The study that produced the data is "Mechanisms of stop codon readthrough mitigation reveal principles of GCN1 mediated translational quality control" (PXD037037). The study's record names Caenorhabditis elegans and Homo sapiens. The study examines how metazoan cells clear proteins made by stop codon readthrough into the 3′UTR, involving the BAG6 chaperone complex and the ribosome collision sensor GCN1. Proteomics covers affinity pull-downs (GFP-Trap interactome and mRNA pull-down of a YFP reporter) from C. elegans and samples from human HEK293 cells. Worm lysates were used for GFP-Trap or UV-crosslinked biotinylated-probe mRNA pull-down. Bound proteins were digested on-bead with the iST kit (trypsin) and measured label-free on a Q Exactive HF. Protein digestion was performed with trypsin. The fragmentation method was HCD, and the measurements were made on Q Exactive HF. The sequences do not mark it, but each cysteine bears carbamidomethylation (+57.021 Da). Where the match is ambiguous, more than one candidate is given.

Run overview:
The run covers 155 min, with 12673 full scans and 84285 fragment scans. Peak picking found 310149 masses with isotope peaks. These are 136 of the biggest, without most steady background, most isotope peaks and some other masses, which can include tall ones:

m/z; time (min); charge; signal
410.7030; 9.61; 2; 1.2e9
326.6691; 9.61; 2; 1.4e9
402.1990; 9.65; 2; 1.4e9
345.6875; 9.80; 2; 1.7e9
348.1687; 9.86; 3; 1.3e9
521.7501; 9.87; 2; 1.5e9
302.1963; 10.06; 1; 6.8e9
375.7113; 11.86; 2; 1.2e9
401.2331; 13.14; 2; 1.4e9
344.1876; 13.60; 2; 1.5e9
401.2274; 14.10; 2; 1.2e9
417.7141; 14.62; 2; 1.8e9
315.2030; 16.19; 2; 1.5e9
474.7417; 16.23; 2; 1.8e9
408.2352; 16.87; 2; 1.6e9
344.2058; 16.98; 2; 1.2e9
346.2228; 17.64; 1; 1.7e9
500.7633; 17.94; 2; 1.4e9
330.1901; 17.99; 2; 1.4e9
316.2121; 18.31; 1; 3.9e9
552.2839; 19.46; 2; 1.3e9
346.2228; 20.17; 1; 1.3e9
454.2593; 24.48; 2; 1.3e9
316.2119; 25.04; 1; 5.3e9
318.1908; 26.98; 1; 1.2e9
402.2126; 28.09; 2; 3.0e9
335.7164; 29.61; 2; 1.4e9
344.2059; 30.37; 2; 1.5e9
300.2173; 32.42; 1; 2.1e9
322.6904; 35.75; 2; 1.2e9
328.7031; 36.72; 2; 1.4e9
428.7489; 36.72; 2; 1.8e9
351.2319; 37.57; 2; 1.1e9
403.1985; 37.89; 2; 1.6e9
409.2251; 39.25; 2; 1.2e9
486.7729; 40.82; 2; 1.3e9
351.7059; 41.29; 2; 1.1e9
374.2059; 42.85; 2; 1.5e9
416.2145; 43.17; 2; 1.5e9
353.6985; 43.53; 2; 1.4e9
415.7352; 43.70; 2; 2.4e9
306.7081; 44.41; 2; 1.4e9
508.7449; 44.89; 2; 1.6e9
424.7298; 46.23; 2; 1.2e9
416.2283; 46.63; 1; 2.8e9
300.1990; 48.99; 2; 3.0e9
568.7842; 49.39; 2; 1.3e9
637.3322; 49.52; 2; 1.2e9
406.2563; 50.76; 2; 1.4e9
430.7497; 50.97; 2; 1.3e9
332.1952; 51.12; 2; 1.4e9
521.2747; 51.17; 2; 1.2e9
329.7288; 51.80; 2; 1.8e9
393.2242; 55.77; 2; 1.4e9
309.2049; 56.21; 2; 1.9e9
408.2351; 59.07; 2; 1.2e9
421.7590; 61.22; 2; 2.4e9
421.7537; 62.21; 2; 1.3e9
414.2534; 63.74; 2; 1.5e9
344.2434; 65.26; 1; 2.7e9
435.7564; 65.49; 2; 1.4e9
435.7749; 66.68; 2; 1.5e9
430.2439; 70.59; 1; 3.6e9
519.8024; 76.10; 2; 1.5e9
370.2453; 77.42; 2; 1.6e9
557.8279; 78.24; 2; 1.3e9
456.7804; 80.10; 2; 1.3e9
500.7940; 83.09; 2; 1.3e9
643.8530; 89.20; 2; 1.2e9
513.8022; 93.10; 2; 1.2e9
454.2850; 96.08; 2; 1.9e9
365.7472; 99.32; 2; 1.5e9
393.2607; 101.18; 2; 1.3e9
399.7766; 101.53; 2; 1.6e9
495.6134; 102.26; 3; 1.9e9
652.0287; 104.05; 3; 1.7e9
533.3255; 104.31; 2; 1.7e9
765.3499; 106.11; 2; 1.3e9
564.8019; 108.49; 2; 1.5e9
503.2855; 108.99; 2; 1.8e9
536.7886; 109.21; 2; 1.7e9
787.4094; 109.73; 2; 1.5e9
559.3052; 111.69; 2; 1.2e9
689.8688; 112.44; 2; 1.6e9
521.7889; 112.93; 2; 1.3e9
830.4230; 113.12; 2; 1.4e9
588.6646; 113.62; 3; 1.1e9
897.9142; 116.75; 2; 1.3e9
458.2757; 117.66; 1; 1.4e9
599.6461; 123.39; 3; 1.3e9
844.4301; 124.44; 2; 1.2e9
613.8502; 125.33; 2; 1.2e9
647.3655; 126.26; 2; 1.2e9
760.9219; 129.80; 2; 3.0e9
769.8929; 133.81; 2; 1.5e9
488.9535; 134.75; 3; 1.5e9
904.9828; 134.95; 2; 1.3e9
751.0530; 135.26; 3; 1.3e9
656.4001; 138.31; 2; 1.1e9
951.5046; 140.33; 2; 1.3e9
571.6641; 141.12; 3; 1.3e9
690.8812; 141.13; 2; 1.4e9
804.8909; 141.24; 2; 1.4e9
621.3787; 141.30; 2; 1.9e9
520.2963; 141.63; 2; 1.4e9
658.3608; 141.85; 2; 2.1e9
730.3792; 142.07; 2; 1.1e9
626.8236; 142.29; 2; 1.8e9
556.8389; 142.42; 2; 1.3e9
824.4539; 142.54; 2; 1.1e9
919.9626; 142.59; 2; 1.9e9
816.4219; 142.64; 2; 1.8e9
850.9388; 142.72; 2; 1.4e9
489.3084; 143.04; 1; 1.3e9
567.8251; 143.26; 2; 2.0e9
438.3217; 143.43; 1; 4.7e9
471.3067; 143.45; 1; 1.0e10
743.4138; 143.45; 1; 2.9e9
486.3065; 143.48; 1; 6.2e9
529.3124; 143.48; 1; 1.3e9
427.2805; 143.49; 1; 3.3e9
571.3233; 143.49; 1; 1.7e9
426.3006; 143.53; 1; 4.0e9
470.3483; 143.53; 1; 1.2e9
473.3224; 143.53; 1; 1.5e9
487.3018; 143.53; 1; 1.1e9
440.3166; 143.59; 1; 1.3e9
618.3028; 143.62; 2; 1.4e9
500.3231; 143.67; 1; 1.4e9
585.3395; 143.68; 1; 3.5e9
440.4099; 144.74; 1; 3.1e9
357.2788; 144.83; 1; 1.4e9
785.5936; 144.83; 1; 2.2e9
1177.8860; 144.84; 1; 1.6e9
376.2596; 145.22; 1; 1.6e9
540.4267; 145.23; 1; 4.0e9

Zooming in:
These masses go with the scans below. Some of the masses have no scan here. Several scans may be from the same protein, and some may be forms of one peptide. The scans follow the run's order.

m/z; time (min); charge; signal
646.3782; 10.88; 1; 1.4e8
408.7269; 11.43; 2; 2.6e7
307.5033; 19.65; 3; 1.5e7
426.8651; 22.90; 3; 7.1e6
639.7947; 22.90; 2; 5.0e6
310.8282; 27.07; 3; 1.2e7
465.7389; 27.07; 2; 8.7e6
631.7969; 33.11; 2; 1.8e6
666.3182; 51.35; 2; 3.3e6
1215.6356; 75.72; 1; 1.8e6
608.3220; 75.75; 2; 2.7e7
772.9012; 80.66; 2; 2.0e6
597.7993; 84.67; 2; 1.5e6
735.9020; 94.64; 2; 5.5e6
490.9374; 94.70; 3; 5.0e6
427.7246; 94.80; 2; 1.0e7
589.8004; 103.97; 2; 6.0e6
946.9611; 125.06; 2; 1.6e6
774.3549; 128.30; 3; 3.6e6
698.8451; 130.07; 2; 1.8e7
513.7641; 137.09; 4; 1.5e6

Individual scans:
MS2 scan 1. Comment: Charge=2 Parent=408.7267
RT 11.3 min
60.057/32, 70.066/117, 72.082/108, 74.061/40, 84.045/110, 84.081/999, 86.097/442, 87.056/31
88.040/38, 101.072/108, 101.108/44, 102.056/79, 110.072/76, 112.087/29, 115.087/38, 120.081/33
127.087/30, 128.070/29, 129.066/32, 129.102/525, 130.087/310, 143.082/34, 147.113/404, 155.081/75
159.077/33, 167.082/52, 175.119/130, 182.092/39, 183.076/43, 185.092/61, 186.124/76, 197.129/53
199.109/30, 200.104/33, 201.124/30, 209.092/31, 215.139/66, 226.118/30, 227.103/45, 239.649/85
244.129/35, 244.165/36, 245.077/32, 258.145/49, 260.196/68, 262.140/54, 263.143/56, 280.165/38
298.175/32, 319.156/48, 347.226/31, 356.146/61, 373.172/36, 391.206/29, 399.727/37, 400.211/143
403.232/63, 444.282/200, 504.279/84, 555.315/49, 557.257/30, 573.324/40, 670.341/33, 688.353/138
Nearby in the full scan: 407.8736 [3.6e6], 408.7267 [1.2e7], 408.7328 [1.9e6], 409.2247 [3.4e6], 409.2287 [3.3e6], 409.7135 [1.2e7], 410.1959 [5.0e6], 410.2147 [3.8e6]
Assignment: KDEPSLK
Probability correct: 85%
Assigned peaks:
mz,ion
70.07,immonium P
84.05,immonium E-H2O
84.08,immonium K-NH3
86.10,immonium L/I
88.04,immonium D
101.11,a1
102.06,immonium E
129.10,y1-H2O
130.09,y1-NH3
147.11,y1
226.12,b2-H2O
227.10,b2-NH3
244.13,b2
260.20,y2
280.17,int. PSL-H2O
298.18,int. PSL
347.23,y3
356.15,b3-NH3
373.17,b3
400.21,precursor-NH3++
444.28,y4
555.32,y5-H2O
557.26,b5
573.32,y5
670.34,b6
688.35,y6

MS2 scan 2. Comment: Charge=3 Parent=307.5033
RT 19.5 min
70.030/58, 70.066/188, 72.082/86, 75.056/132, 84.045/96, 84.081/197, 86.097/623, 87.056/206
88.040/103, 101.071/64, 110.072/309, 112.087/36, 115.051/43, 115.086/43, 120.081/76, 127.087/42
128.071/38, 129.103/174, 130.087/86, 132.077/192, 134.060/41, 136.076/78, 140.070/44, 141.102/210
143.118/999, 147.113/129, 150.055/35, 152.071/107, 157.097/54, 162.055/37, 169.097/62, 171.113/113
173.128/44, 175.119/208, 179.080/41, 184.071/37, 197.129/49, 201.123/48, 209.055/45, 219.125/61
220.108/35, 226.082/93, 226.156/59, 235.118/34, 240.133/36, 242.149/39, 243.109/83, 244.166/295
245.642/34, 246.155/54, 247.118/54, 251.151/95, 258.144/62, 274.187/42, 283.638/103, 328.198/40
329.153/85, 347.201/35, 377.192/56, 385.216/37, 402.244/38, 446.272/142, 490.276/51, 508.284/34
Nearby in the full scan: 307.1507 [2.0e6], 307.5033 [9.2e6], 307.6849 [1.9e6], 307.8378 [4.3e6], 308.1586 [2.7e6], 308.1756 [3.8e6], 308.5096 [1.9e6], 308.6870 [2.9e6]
Assignment: unidentified

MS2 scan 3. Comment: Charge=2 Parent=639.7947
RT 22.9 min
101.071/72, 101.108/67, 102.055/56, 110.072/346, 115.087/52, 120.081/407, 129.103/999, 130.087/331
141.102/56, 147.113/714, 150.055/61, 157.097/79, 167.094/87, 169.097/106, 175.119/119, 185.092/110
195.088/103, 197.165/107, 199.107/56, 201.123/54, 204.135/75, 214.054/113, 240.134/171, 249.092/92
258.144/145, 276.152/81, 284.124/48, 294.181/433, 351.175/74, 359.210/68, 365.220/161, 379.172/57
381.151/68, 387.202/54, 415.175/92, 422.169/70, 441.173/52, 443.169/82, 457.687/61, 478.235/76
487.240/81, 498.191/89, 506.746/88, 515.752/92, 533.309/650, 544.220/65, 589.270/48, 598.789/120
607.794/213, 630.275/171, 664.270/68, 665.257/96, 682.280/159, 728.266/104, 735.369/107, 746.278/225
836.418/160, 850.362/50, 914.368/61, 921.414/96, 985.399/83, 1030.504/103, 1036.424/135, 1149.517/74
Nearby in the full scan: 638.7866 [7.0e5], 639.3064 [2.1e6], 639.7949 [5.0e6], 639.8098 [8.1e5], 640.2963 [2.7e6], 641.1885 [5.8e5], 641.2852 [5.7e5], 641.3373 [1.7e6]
Assignment: TM[Oxidation]GHTSDPAAFK
Probability correct: 99%
Assigned peaks:
mz,ion
101.11,immonium K
110.07,immonium H
120.08,immonium F
129.10,y1-H2O
130.09,y1-NH3
141.10,int. PA-CO
147.11,y1
167.09,int. GH-CO
169.10,int. PA
185.09,b2-CH4SO
195.09,int. GH
240.13,int. PAA
249.09,b2
284.12,int. DPA
294.18,y2
365.22,y3
379.17,b4-CH4SO
387.20,int. PAAF
415.18,a4
422.17,b8++
441.17,int. HTSD
443.17,b4
457.69,b9++
478.24,y9-H2O++
487.24,y9++
506.75,y10-H2O++
515.75,y10++
533.31,y5
544.22,b5
589.27,y11++
607.79,precursor-CH4SO++
682.28,b7-CH4SO
728.27,b7-H2O
735.37,y7
746.28,b7
836.42,y8
914.37,b9
985.40,b10
1030.50,y10

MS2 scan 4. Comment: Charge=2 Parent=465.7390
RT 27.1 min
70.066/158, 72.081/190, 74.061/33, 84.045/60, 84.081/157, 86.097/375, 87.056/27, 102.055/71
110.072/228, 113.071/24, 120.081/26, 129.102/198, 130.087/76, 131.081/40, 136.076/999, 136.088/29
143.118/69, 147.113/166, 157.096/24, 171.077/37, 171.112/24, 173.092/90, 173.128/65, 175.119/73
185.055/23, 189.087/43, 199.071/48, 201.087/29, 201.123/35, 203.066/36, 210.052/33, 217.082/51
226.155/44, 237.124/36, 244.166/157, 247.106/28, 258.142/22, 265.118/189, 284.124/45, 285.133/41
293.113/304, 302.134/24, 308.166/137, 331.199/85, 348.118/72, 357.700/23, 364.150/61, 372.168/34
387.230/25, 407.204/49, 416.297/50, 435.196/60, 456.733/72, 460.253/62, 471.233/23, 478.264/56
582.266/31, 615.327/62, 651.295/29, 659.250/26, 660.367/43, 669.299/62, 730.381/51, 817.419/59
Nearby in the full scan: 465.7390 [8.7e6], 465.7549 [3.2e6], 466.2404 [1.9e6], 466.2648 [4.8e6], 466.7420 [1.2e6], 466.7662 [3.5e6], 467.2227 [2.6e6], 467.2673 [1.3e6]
Assignment: ESVHFSPK
Probability correct: 99%
Assigned peaks:
mz,ion
70.07,immonium P
72.08,immonium V
84.05,immonium E-H2O
84.08,immonium K-NH3
102.06,a1
110.07,immonium H
120.08,immonium F
129.10,y1-H2O
130.09,y1-NH3
147.11,y1
189.09,a2
199.07,b2-H2O
217.08,b2
226.16,y2-H2O
244.17,y2
308.17,y5++
331.20,y3
357.70,y6++
372.17,int. HFS
435.20,b4-H2O
456.73,precursor-H2O++
460.25,y4-H2O
471.23,int. SVHF
478.26,y4
582.27,b5-H2O
615.33,y5
669.30,b6-H2O

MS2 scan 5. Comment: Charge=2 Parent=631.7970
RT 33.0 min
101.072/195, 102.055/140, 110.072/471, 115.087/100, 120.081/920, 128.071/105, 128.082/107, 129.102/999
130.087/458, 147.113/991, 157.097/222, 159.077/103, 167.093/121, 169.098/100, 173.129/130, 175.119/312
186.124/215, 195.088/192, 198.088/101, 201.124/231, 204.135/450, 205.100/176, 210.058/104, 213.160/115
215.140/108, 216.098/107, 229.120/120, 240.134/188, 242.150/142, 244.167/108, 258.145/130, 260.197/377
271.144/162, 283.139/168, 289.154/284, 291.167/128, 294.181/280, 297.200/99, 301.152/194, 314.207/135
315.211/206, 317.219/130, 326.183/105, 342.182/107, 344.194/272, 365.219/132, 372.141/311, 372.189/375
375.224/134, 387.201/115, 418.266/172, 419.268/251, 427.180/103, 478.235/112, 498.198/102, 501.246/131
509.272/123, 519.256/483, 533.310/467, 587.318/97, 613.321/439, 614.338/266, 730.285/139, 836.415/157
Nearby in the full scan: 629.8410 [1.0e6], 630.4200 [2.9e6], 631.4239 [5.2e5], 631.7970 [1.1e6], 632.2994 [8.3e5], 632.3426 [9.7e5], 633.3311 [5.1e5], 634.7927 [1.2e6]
Relative to scan 3, this peptide measures about 16.00 Da lighter. Recurring here: that scan's y1, y2, y3, y5 and y8. Moved by the same mass: that scan's b4 to 427.18, b7 to 730.29.
Assignment: TMGHTSDPAAFK
Probability correct: 90%
Assigned peaks:
mz,ion
110.07,immonium H
120.08,immonium F
129.10,y1-H2O
130.09,y1-NH3
147.11,y1
205.10,a2
240.13,int. PAA
294.18,y2
365.22,y3
387.20,int. PAAF
427.18,b4
478.24,y9-H2O++
533.31,y5
730.29,b7
836.42,y8

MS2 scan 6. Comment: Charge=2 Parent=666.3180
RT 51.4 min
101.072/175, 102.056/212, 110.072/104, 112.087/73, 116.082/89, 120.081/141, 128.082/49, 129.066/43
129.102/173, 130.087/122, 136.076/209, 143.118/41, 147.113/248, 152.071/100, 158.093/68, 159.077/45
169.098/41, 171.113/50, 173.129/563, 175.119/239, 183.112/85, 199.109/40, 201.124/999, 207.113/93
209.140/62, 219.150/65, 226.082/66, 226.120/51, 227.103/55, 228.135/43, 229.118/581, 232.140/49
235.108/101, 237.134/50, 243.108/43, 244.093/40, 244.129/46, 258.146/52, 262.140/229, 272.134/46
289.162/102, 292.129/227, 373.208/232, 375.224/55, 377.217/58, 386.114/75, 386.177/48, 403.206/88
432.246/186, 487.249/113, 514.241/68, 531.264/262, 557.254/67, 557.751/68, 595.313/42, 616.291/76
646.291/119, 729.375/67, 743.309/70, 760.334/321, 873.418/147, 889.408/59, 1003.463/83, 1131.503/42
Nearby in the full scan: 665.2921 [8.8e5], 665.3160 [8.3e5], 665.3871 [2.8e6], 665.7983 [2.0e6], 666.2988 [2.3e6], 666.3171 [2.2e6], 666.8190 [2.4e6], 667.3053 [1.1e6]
Assignment: SIQNCIENPEK
Probability correct: 99%
Assigned peaks:
mz,ion
101.07,immonium Q
102.06,immonium E
129.10,y1-H2O
130.09,y1-NH3
147.11,y1
173.13,a2
183.11,b2-H2O
201.12,b2
258.15,y2-H2O
373.21,y3
487.25,y4
557.25,y9-H2O++
557.75,y9-NH3++
616.29,y5
729.38,y6
889.41,y7
1003.46,y8
1131.50,y9

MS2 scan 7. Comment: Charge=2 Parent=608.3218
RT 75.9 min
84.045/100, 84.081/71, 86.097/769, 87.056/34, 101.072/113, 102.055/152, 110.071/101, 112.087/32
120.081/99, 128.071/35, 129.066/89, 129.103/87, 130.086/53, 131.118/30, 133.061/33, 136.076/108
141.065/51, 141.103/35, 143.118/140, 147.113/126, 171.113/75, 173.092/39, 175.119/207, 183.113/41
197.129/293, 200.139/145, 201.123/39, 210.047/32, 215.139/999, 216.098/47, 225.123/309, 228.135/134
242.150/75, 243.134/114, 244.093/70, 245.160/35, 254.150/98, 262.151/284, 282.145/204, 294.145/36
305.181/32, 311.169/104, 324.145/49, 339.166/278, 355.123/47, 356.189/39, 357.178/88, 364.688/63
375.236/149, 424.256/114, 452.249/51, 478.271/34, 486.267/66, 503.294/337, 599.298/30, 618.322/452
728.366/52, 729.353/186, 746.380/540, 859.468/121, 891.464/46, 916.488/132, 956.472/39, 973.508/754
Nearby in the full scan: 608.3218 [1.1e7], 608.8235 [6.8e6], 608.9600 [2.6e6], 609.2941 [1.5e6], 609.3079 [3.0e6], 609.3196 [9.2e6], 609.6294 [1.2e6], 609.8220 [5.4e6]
Assignment: ELGGLQDQLSR
Probability correct: 99%
Assigned peaks:
mz,ion
84.05,immonium E-H2O
86.10,immonium L/I
101.07,immonium Q
102.06,a1
112.09,immonium R-NH3
143.12,int. LG-CO
171.11,int. LG
175.12,y1
183.11,int. LS-H2O
201.12,int. LS
215.14,a2
216.10,int. QD-CO
225.12,b2-H2O
228.14,int. LGG
242.15,int. LQ
243.13,b2
244.09,int. QD
262.15,y2
282.15,b3-H2O
339.17,b4-H2O
357.18,b4
364.69,y6-H2O++
375.24,y3
452.25,b5-H2O
486.27,y4-NH3
503.29,y4
618.32,y5
728.37,y6-H2O
729.35,y6-NH3
746.38,y6
859.47,y7
916.49,y8
973.51,y9

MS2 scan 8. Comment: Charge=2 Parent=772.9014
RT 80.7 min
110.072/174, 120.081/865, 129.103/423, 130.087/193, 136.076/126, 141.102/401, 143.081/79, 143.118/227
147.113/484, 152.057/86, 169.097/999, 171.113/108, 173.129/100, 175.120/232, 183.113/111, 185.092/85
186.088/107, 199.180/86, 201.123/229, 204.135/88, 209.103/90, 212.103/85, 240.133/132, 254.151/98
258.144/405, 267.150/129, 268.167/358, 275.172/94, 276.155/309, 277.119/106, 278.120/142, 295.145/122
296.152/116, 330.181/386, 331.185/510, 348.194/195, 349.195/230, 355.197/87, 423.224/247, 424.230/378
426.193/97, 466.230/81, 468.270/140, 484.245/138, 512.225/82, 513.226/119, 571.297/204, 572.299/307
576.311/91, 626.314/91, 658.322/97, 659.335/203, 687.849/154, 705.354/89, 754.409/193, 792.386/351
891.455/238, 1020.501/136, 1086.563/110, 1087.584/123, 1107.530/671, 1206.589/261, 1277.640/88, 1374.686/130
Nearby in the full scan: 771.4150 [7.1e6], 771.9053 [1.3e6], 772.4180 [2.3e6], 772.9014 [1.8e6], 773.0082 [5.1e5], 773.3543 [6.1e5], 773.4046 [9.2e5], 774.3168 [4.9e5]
Assignment: AVPAVSEVSESNLSR
Probability correct: 99%
Assigned peaks:
mz,ion
143.12,a2
171.11,b2
175.12,y1
240.13,int. AVS-H2O
258.14,int. AVS
268.17,b3
355.20,int. PAVS
484.25,int. PAVSE
576.31,y5
687.85,y13++
705.35,y6
792.39,y7
891.46,y8
1020.50,y9
1107.53,y10
1206.59,y11
1277.64,y12
1374.69,y13

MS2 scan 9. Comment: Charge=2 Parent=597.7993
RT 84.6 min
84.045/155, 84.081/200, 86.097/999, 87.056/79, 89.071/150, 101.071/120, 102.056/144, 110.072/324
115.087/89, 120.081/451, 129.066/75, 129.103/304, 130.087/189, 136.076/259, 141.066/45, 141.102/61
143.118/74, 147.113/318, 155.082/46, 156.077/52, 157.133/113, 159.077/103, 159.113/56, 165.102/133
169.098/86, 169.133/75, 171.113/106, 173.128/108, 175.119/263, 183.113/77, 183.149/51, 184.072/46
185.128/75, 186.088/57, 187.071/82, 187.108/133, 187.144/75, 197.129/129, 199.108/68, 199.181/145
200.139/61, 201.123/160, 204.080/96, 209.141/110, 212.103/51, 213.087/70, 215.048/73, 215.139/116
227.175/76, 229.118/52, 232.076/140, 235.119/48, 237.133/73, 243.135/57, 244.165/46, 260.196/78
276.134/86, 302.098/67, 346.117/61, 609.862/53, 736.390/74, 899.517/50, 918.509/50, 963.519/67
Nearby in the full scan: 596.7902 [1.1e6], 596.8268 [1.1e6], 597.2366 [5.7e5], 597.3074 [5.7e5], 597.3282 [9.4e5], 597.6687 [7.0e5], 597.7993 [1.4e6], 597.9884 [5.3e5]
Assignment: ACNLLM[Oxidation]DTIK
Probability correct: 99%
Assigned peaks:
mz,ion
84.08,immonium K-NH3
86.10,immonium L/I
87.06,immonium N
129.10,y1-H2O
130.09,y1-NH3
147.11,y1
204.08,a2
232.08,b2
260.20,y2
346.12,b3
736.39,y6
899.52,y8-CH4SO
963.52,y8

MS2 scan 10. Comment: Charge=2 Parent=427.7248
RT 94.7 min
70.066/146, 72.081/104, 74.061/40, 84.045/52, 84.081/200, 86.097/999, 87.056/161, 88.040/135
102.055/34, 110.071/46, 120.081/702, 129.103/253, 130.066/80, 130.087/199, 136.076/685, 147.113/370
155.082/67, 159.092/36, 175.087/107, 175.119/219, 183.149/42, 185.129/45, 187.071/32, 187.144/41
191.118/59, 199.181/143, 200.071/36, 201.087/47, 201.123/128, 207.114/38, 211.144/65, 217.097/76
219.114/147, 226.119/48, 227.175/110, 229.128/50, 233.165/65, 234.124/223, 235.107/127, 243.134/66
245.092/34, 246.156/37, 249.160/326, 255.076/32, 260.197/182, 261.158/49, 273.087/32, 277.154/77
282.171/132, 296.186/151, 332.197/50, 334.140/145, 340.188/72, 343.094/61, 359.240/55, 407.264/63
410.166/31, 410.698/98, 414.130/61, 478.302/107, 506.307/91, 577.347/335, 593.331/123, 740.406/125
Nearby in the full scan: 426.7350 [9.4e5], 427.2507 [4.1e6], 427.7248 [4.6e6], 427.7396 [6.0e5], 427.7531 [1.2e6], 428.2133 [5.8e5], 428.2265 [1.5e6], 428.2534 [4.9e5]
Assignment: NFDAFLK
Probability correct: 99%
Assigned peaks:
mz,ion
84.08,immonium K-NH3
86.10,immonium L/I
87.06,a1
88.04,immonium D
120.08,immonium F
129.10,y1-H2O
130.09,y1-NH3
147.11,y1
234.12,a2
245.09,b2-NH3
260.20,y2
332.20,int. AFL
334.14,int. FDA
407.26,y3
478.30,y4
593.33,y5
740.41,y6

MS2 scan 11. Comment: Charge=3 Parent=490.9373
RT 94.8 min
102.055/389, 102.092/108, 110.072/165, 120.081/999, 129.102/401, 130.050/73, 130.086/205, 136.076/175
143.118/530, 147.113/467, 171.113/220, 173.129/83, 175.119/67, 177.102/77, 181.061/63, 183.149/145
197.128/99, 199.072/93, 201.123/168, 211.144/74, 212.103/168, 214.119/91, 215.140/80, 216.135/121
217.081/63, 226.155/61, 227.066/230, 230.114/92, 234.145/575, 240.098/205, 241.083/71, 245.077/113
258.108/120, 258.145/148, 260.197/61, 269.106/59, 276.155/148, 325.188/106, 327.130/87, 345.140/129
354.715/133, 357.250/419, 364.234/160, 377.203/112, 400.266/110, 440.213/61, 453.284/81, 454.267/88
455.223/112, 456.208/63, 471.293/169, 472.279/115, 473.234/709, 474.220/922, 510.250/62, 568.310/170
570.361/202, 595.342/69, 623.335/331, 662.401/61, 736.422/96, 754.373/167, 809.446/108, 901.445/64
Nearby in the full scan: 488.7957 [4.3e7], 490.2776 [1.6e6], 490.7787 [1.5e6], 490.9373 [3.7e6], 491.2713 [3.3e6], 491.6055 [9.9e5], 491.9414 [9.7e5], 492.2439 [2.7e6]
Assignment: KPNLDEGFVNPLK
Probability correct: 99%
Assigned peaks:
mz,ion
102.06,immonium E
120.08,immonium F
129.10,y1-H2O
130.09,y1-NH3
147.11,y1
226.16,b2
260.20,y2
325.19,int. PNL
357.25,y3
440.21,int. PNLD
453.28,b4
454.27,y4-NH3
471.29,y4
568.31,b5
570.36,y5
754.37,b7
901.45,b8

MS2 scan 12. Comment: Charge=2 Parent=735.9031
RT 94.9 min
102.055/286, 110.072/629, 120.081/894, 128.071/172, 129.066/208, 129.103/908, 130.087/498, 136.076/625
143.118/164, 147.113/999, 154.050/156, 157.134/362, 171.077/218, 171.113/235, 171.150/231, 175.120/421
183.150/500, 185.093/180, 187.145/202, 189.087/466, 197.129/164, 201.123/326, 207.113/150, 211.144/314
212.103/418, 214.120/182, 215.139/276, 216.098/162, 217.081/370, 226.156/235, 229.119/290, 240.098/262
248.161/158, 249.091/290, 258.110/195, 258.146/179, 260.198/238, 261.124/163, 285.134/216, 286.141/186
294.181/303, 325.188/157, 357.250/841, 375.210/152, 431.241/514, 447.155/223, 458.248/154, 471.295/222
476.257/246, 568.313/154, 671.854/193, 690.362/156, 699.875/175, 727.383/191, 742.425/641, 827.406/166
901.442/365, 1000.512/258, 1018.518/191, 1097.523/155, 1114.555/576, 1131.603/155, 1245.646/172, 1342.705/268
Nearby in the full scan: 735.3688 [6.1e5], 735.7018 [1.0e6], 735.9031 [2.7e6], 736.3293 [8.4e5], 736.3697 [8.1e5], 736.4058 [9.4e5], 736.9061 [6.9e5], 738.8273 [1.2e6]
The same neutral mass as scan 11, in a different charge state and at about the same time. The peaks in common include that scan's b2, b5, b8, y1, y2, y3 and y4.
Assignment: KPNLDEGFVNPLK
Probability correct: 99%
Assigned peaks:
mz,ion
102.06,immonium E
120.08,immonium F
129.10,y1-H2O
130.09,y1-NH3
147.11,y1
226.16,b2
260.20,y2
325.19,int. PNL
357.25,y3
471.30,y4
568.31,b5
671.85,y12++
727.38,precursor-NH3++
901.44,b8
1000.51,b9
1018.52,y9
1097.52,b10-NH3
1114.56,b10
1131.60,y10
1245.65,y11
1342.71,y12

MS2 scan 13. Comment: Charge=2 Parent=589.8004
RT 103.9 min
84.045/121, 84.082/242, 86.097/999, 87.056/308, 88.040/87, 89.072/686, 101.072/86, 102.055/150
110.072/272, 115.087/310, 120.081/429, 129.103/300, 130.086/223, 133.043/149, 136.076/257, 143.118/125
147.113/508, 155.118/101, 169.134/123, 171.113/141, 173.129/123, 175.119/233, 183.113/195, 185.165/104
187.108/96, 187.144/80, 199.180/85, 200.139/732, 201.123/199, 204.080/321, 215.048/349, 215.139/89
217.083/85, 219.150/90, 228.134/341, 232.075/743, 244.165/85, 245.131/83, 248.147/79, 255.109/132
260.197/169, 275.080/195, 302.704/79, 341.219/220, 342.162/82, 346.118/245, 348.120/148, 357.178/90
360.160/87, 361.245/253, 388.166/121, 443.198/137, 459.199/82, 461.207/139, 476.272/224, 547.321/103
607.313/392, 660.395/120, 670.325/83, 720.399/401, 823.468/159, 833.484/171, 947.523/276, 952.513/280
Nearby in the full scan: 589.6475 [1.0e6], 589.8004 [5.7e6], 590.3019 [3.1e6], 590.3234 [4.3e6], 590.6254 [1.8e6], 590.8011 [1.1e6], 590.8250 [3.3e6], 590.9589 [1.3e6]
Compared with scan 9, the neutral mass is about 16.00 Da lighter. Shared peaks include that scan's b2, b3, y1 and y2. Shifted by that mass: that scan's y6 to 720.40, y8 to 947.52.
Assignment: ACNLLMDTIK
Probability correct: 99%
Assigned peaks:
mz,ion
84.08,immonium K-NH3
86.10,immonium L/I
87.06,immonium N
88.04,immonium D
129.10,y1-H2O
130.09,y1-NH3
133.04,immonium C(cam)
147.11,y1
204.08,a2
232.08,b2
260.20,y2
341.22,int. NLL
346.12,b3
348.12,int. MDT
360.16,int. LMD
361.25,y3
388.17,int. CNL
459.20,b4
461.21,int. LMDT
476.27,y4
607.31,y5
720.40,y6
833.48,y7
947.52,y8

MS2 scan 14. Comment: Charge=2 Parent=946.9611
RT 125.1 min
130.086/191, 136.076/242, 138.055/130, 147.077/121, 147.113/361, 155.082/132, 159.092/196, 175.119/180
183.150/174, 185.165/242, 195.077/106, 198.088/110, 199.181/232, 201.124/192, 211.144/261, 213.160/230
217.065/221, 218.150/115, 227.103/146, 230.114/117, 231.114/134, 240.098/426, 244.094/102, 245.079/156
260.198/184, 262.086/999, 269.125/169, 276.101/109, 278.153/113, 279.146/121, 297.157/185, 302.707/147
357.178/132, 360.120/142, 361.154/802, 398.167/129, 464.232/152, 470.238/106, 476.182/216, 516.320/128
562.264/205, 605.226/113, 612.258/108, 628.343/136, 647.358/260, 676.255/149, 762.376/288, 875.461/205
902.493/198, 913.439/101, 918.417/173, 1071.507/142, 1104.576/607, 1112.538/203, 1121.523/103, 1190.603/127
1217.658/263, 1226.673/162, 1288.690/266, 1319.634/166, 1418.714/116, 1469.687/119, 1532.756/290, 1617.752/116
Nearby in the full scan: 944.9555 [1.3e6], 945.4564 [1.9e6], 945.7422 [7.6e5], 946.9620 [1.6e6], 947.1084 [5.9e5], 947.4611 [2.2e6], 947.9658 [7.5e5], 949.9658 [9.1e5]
Assignment: M[Oxidation]NVDEAITQLDMQQLK
Probability correct: 99%
Assigned peaks:
mz,ion
130.09,y1-NH3
147.11,y1
198.09,b2-CH4SO
230.11,int. TQ
245.08,int. DE
260.20,y2
262.09,b2
297.16,b3-CH4SO
357.18,int. QLD
361.15,b3
476.18,b4
516.32,y4
605.23,b5
612.26,b6-CH4SO
647.36,y5
676.26,b6
762.38,y6
875.46,y7
1104.58,y9
1217.66,y10
1288.69,y11
1532.76,y13

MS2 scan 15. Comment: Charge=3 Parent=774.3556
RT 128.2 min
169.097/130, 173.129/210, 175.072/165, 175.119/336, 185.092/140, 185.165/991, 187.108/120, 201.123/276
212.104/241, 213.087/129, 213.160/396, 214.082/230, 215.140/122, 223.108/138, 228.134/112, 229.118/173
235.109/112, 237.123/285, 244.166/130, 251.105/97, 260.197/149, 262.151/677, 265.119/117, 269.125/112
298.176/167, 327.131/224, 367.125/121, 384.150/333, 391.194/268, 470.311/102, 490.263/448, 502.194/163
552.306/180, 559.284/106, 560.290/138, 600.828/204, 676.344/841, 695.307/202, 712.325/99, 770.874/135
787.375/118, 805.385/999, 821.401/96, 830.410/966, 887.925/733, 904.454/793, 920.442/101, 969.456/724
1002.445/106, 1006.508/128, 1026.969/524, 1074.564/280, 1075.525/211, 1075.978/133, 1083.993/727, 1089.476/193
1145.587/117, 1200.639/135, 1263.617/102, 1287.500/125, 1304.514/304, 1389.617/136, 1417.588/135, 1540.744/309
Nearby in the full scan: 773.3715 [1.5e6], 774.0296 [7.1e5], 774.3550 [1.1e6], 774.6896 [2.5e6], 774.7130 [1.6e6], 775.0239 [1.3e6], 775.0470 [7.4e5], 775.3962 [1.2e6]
Assignment: GPNDYDGGRDEAGIVEWVESR
Probability correct: 99%
Assigned peaks:
mz,ion
175.12,y1
185.17,int. IV-CO
201.12,int. VE-CO
212.10,int. PN
213.16,int. IV
229.12,int. VE
237.12,y4-NH3++
262.15,y2
269.13,b3
327.13,int. PND
367.13,b4-NH3
384.15,b4
391.19,y3
490.26,y4
676.34,y5
787.38,y6-H2O
805.39,y6
821.40,y15-H2O++
830.41,y15++
887.93,y16++
904.45,y7
969.46,y17++
1026.97,y18++
1074.56,y9
1083.99,y19++
1145.59,y10
1287.50,b13-NH3
1304.51,b13
1417.59,b14

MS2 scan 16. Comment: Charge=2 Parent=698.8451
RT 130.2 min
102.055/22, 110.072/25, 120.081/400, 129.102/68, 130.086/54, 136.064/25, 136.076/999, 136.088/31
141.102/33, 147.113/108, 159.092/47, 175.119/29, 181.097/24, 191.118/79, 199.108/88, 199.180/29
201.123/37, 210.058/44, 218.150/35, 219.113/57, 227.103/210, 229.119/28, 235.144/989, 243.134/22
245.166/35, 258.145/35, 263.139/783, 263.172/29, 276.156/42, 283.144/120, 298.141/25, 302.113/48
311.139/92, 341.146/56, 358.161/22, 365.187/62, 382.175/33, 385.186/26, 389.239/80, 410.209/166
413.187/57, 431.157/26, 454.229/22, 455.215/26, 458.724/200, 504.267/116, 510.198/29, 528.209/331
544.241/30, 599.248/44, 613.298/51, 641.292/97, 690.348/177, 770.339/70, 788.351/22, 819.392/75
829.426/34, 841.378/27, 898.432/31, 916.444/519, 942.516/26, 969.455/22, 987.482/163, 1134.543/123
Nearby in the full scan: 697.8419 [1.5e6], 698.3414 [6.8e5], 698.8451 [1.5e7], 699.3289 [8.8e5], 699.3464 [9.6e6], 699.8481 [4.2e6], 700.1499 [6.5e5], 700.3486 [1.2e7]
Assignment: VYFAPEWDLEK
Probability correct: 99%
Assigned peaks:
mz,ion
102.06,immonium E
120.08,immonium F
129.10,y1-H2O
130.09,y1-NH3
136.08,immonium Y
147.11,y1
159.09,immonium W
191.12,int. FA-CO
199.11,int. PE-CO
201.12,int. DL-CO
219.11,int. FA
227.10,int. PE
229.12,int. DL
235.14,a2
243.13,int. LE
258.15,y2-H2O
263.14,b2
276.16,y2
283.14,int. YF-CO
298.14,int. APE
302.11,int. WD
311.14,int. YF
358.16,int. DLE
382.18,int. YFA
389.24,y3
410.21,b3
431.16,int. EWD
458.72,y7++
504.27,y4
528.21,int. PEWD
544.24,int. EWDL
641.29,int. PEWDL
690.35,y5
770.34,int. PEWDLE
819.39,y6
898.43,y7-H2O
916.44,y7
987.48,y8
1134.54,y9

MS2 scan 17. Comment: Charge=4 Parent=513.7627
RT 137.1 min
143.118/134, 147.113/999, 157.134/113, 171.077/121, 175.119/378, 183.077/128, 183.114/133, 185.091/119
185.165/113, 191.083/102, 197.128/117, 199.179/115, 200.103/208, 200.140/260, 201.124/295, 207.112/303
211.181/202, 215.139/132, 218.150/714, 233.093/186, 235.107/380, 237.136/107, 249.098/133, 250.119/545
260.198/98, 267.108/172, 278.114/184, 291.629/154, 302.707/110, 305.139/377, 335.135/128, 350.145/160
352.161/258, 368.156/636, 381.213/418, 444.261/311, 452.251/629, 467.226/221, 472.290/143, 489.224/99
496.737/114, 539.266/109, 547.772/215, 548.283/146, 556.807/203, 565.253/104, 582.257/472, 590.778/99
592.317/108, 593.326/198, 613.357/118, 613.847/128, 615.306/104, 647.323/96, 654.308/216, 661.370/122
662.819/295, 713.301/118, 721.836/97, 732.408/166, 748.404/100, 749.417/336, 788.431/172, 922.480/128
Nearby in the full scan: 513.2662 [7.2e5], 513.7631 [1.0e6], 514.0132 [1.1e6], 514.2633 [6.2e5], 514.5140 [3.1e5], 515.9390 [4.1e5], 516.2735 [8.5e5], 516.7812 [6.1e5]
Assignment: TEHVDMNLLRDYIAYAK
Probability correct: 99%
Assigned peaks:
mz,ion
147.11,y1
200.14,y2-H2O
201.12,y2-NH3
207.11,int. AY-CO
218.15,y2
235.11,int. AY
237.14,int. HV
249.10,int. EH-H2O
267.11,int. EH
291.63,b5++
350.15,b3-H2O
352.16,int. HVD
368.16,b3
381.21,y3
452.25,y4
467.23,b4
548.28,int. LRDY
556.81,y9++
582.26,b5
613.36,y10++
654.31,b11-NH3++
661.37,y11-H2O++
662.82,b11++
713.30,b6

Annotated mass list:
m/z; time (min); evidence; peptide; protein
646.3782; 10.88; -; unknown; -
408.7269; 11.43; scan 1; KDEPSLK; -
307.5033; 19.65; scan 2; unknown; -
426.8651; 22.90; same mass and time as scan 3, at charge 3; TM[Oxidation]GHTSDPAAFK; C14B9.2
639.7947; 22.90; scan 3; TM[Oxidation]GHTSDPAAFK; C14B9.2
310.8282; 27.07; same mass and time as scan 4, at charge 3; ESVHFSPK; mrpl-22
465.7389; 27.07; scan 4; ESVHFSPK; mrpl-22
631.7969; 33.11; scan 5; TMGHTSDPAAFK; C14B9.2
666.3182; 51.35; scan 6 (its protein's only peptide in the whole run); SIQNCIENPEK; Armadillo repeat-containing protein 4 (Q9U210) (rests on one peptide)
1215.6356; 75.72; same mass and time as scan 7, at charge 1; ELGGLQDQLSR; famh-136
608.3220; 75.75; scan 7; ELGGLQDQLSR; famh-136
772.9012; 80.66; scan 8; AVPAVSEVSESNLSR; 63 kDa sperm flagellar membrane protein (G5EBP5)
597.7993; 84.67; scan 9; ACNLLM[Oxidation]DTIK; mrpl-22
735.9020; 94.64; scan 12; KPNLDEGFVNPLK; mrpl-22
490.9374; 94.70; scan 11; KPNLDEGFVNPLK; mrpl-22
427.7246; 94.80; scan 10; NFDAFLK; C14B9.2
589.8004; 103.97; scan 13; ACNLLMDTIK; mrpl-22
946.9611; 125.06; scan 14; M[Oxidation]NVDEAITQLDMQQLK; mrpl-22
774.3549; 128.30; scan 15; GPNDYDGGRDEAGIVEWVESR; C14B9.2
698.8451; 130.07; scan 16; VYFAPEWDLEK; mrpl-22
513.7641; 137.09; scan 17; TEHVDMNLLRDYIAYAK; mcm-4

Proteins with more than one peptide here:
- Scans 3, 5, 10 and 15: 3 peptides of Probable protein disulfide-isomerase A4 (C14B9.2, P34329). These scans cover residues 45-51, 117-137 and 305-316 of its 618 residues.
- Scans 4, 9, 11, 12, 13, 14 and 16: 5 peptides of Large ribosomal subunit protein uL22m (mrpl-22, Q9XX18). These scans cover residues 61-84, 123-130 and 142-167 of its 260 residues.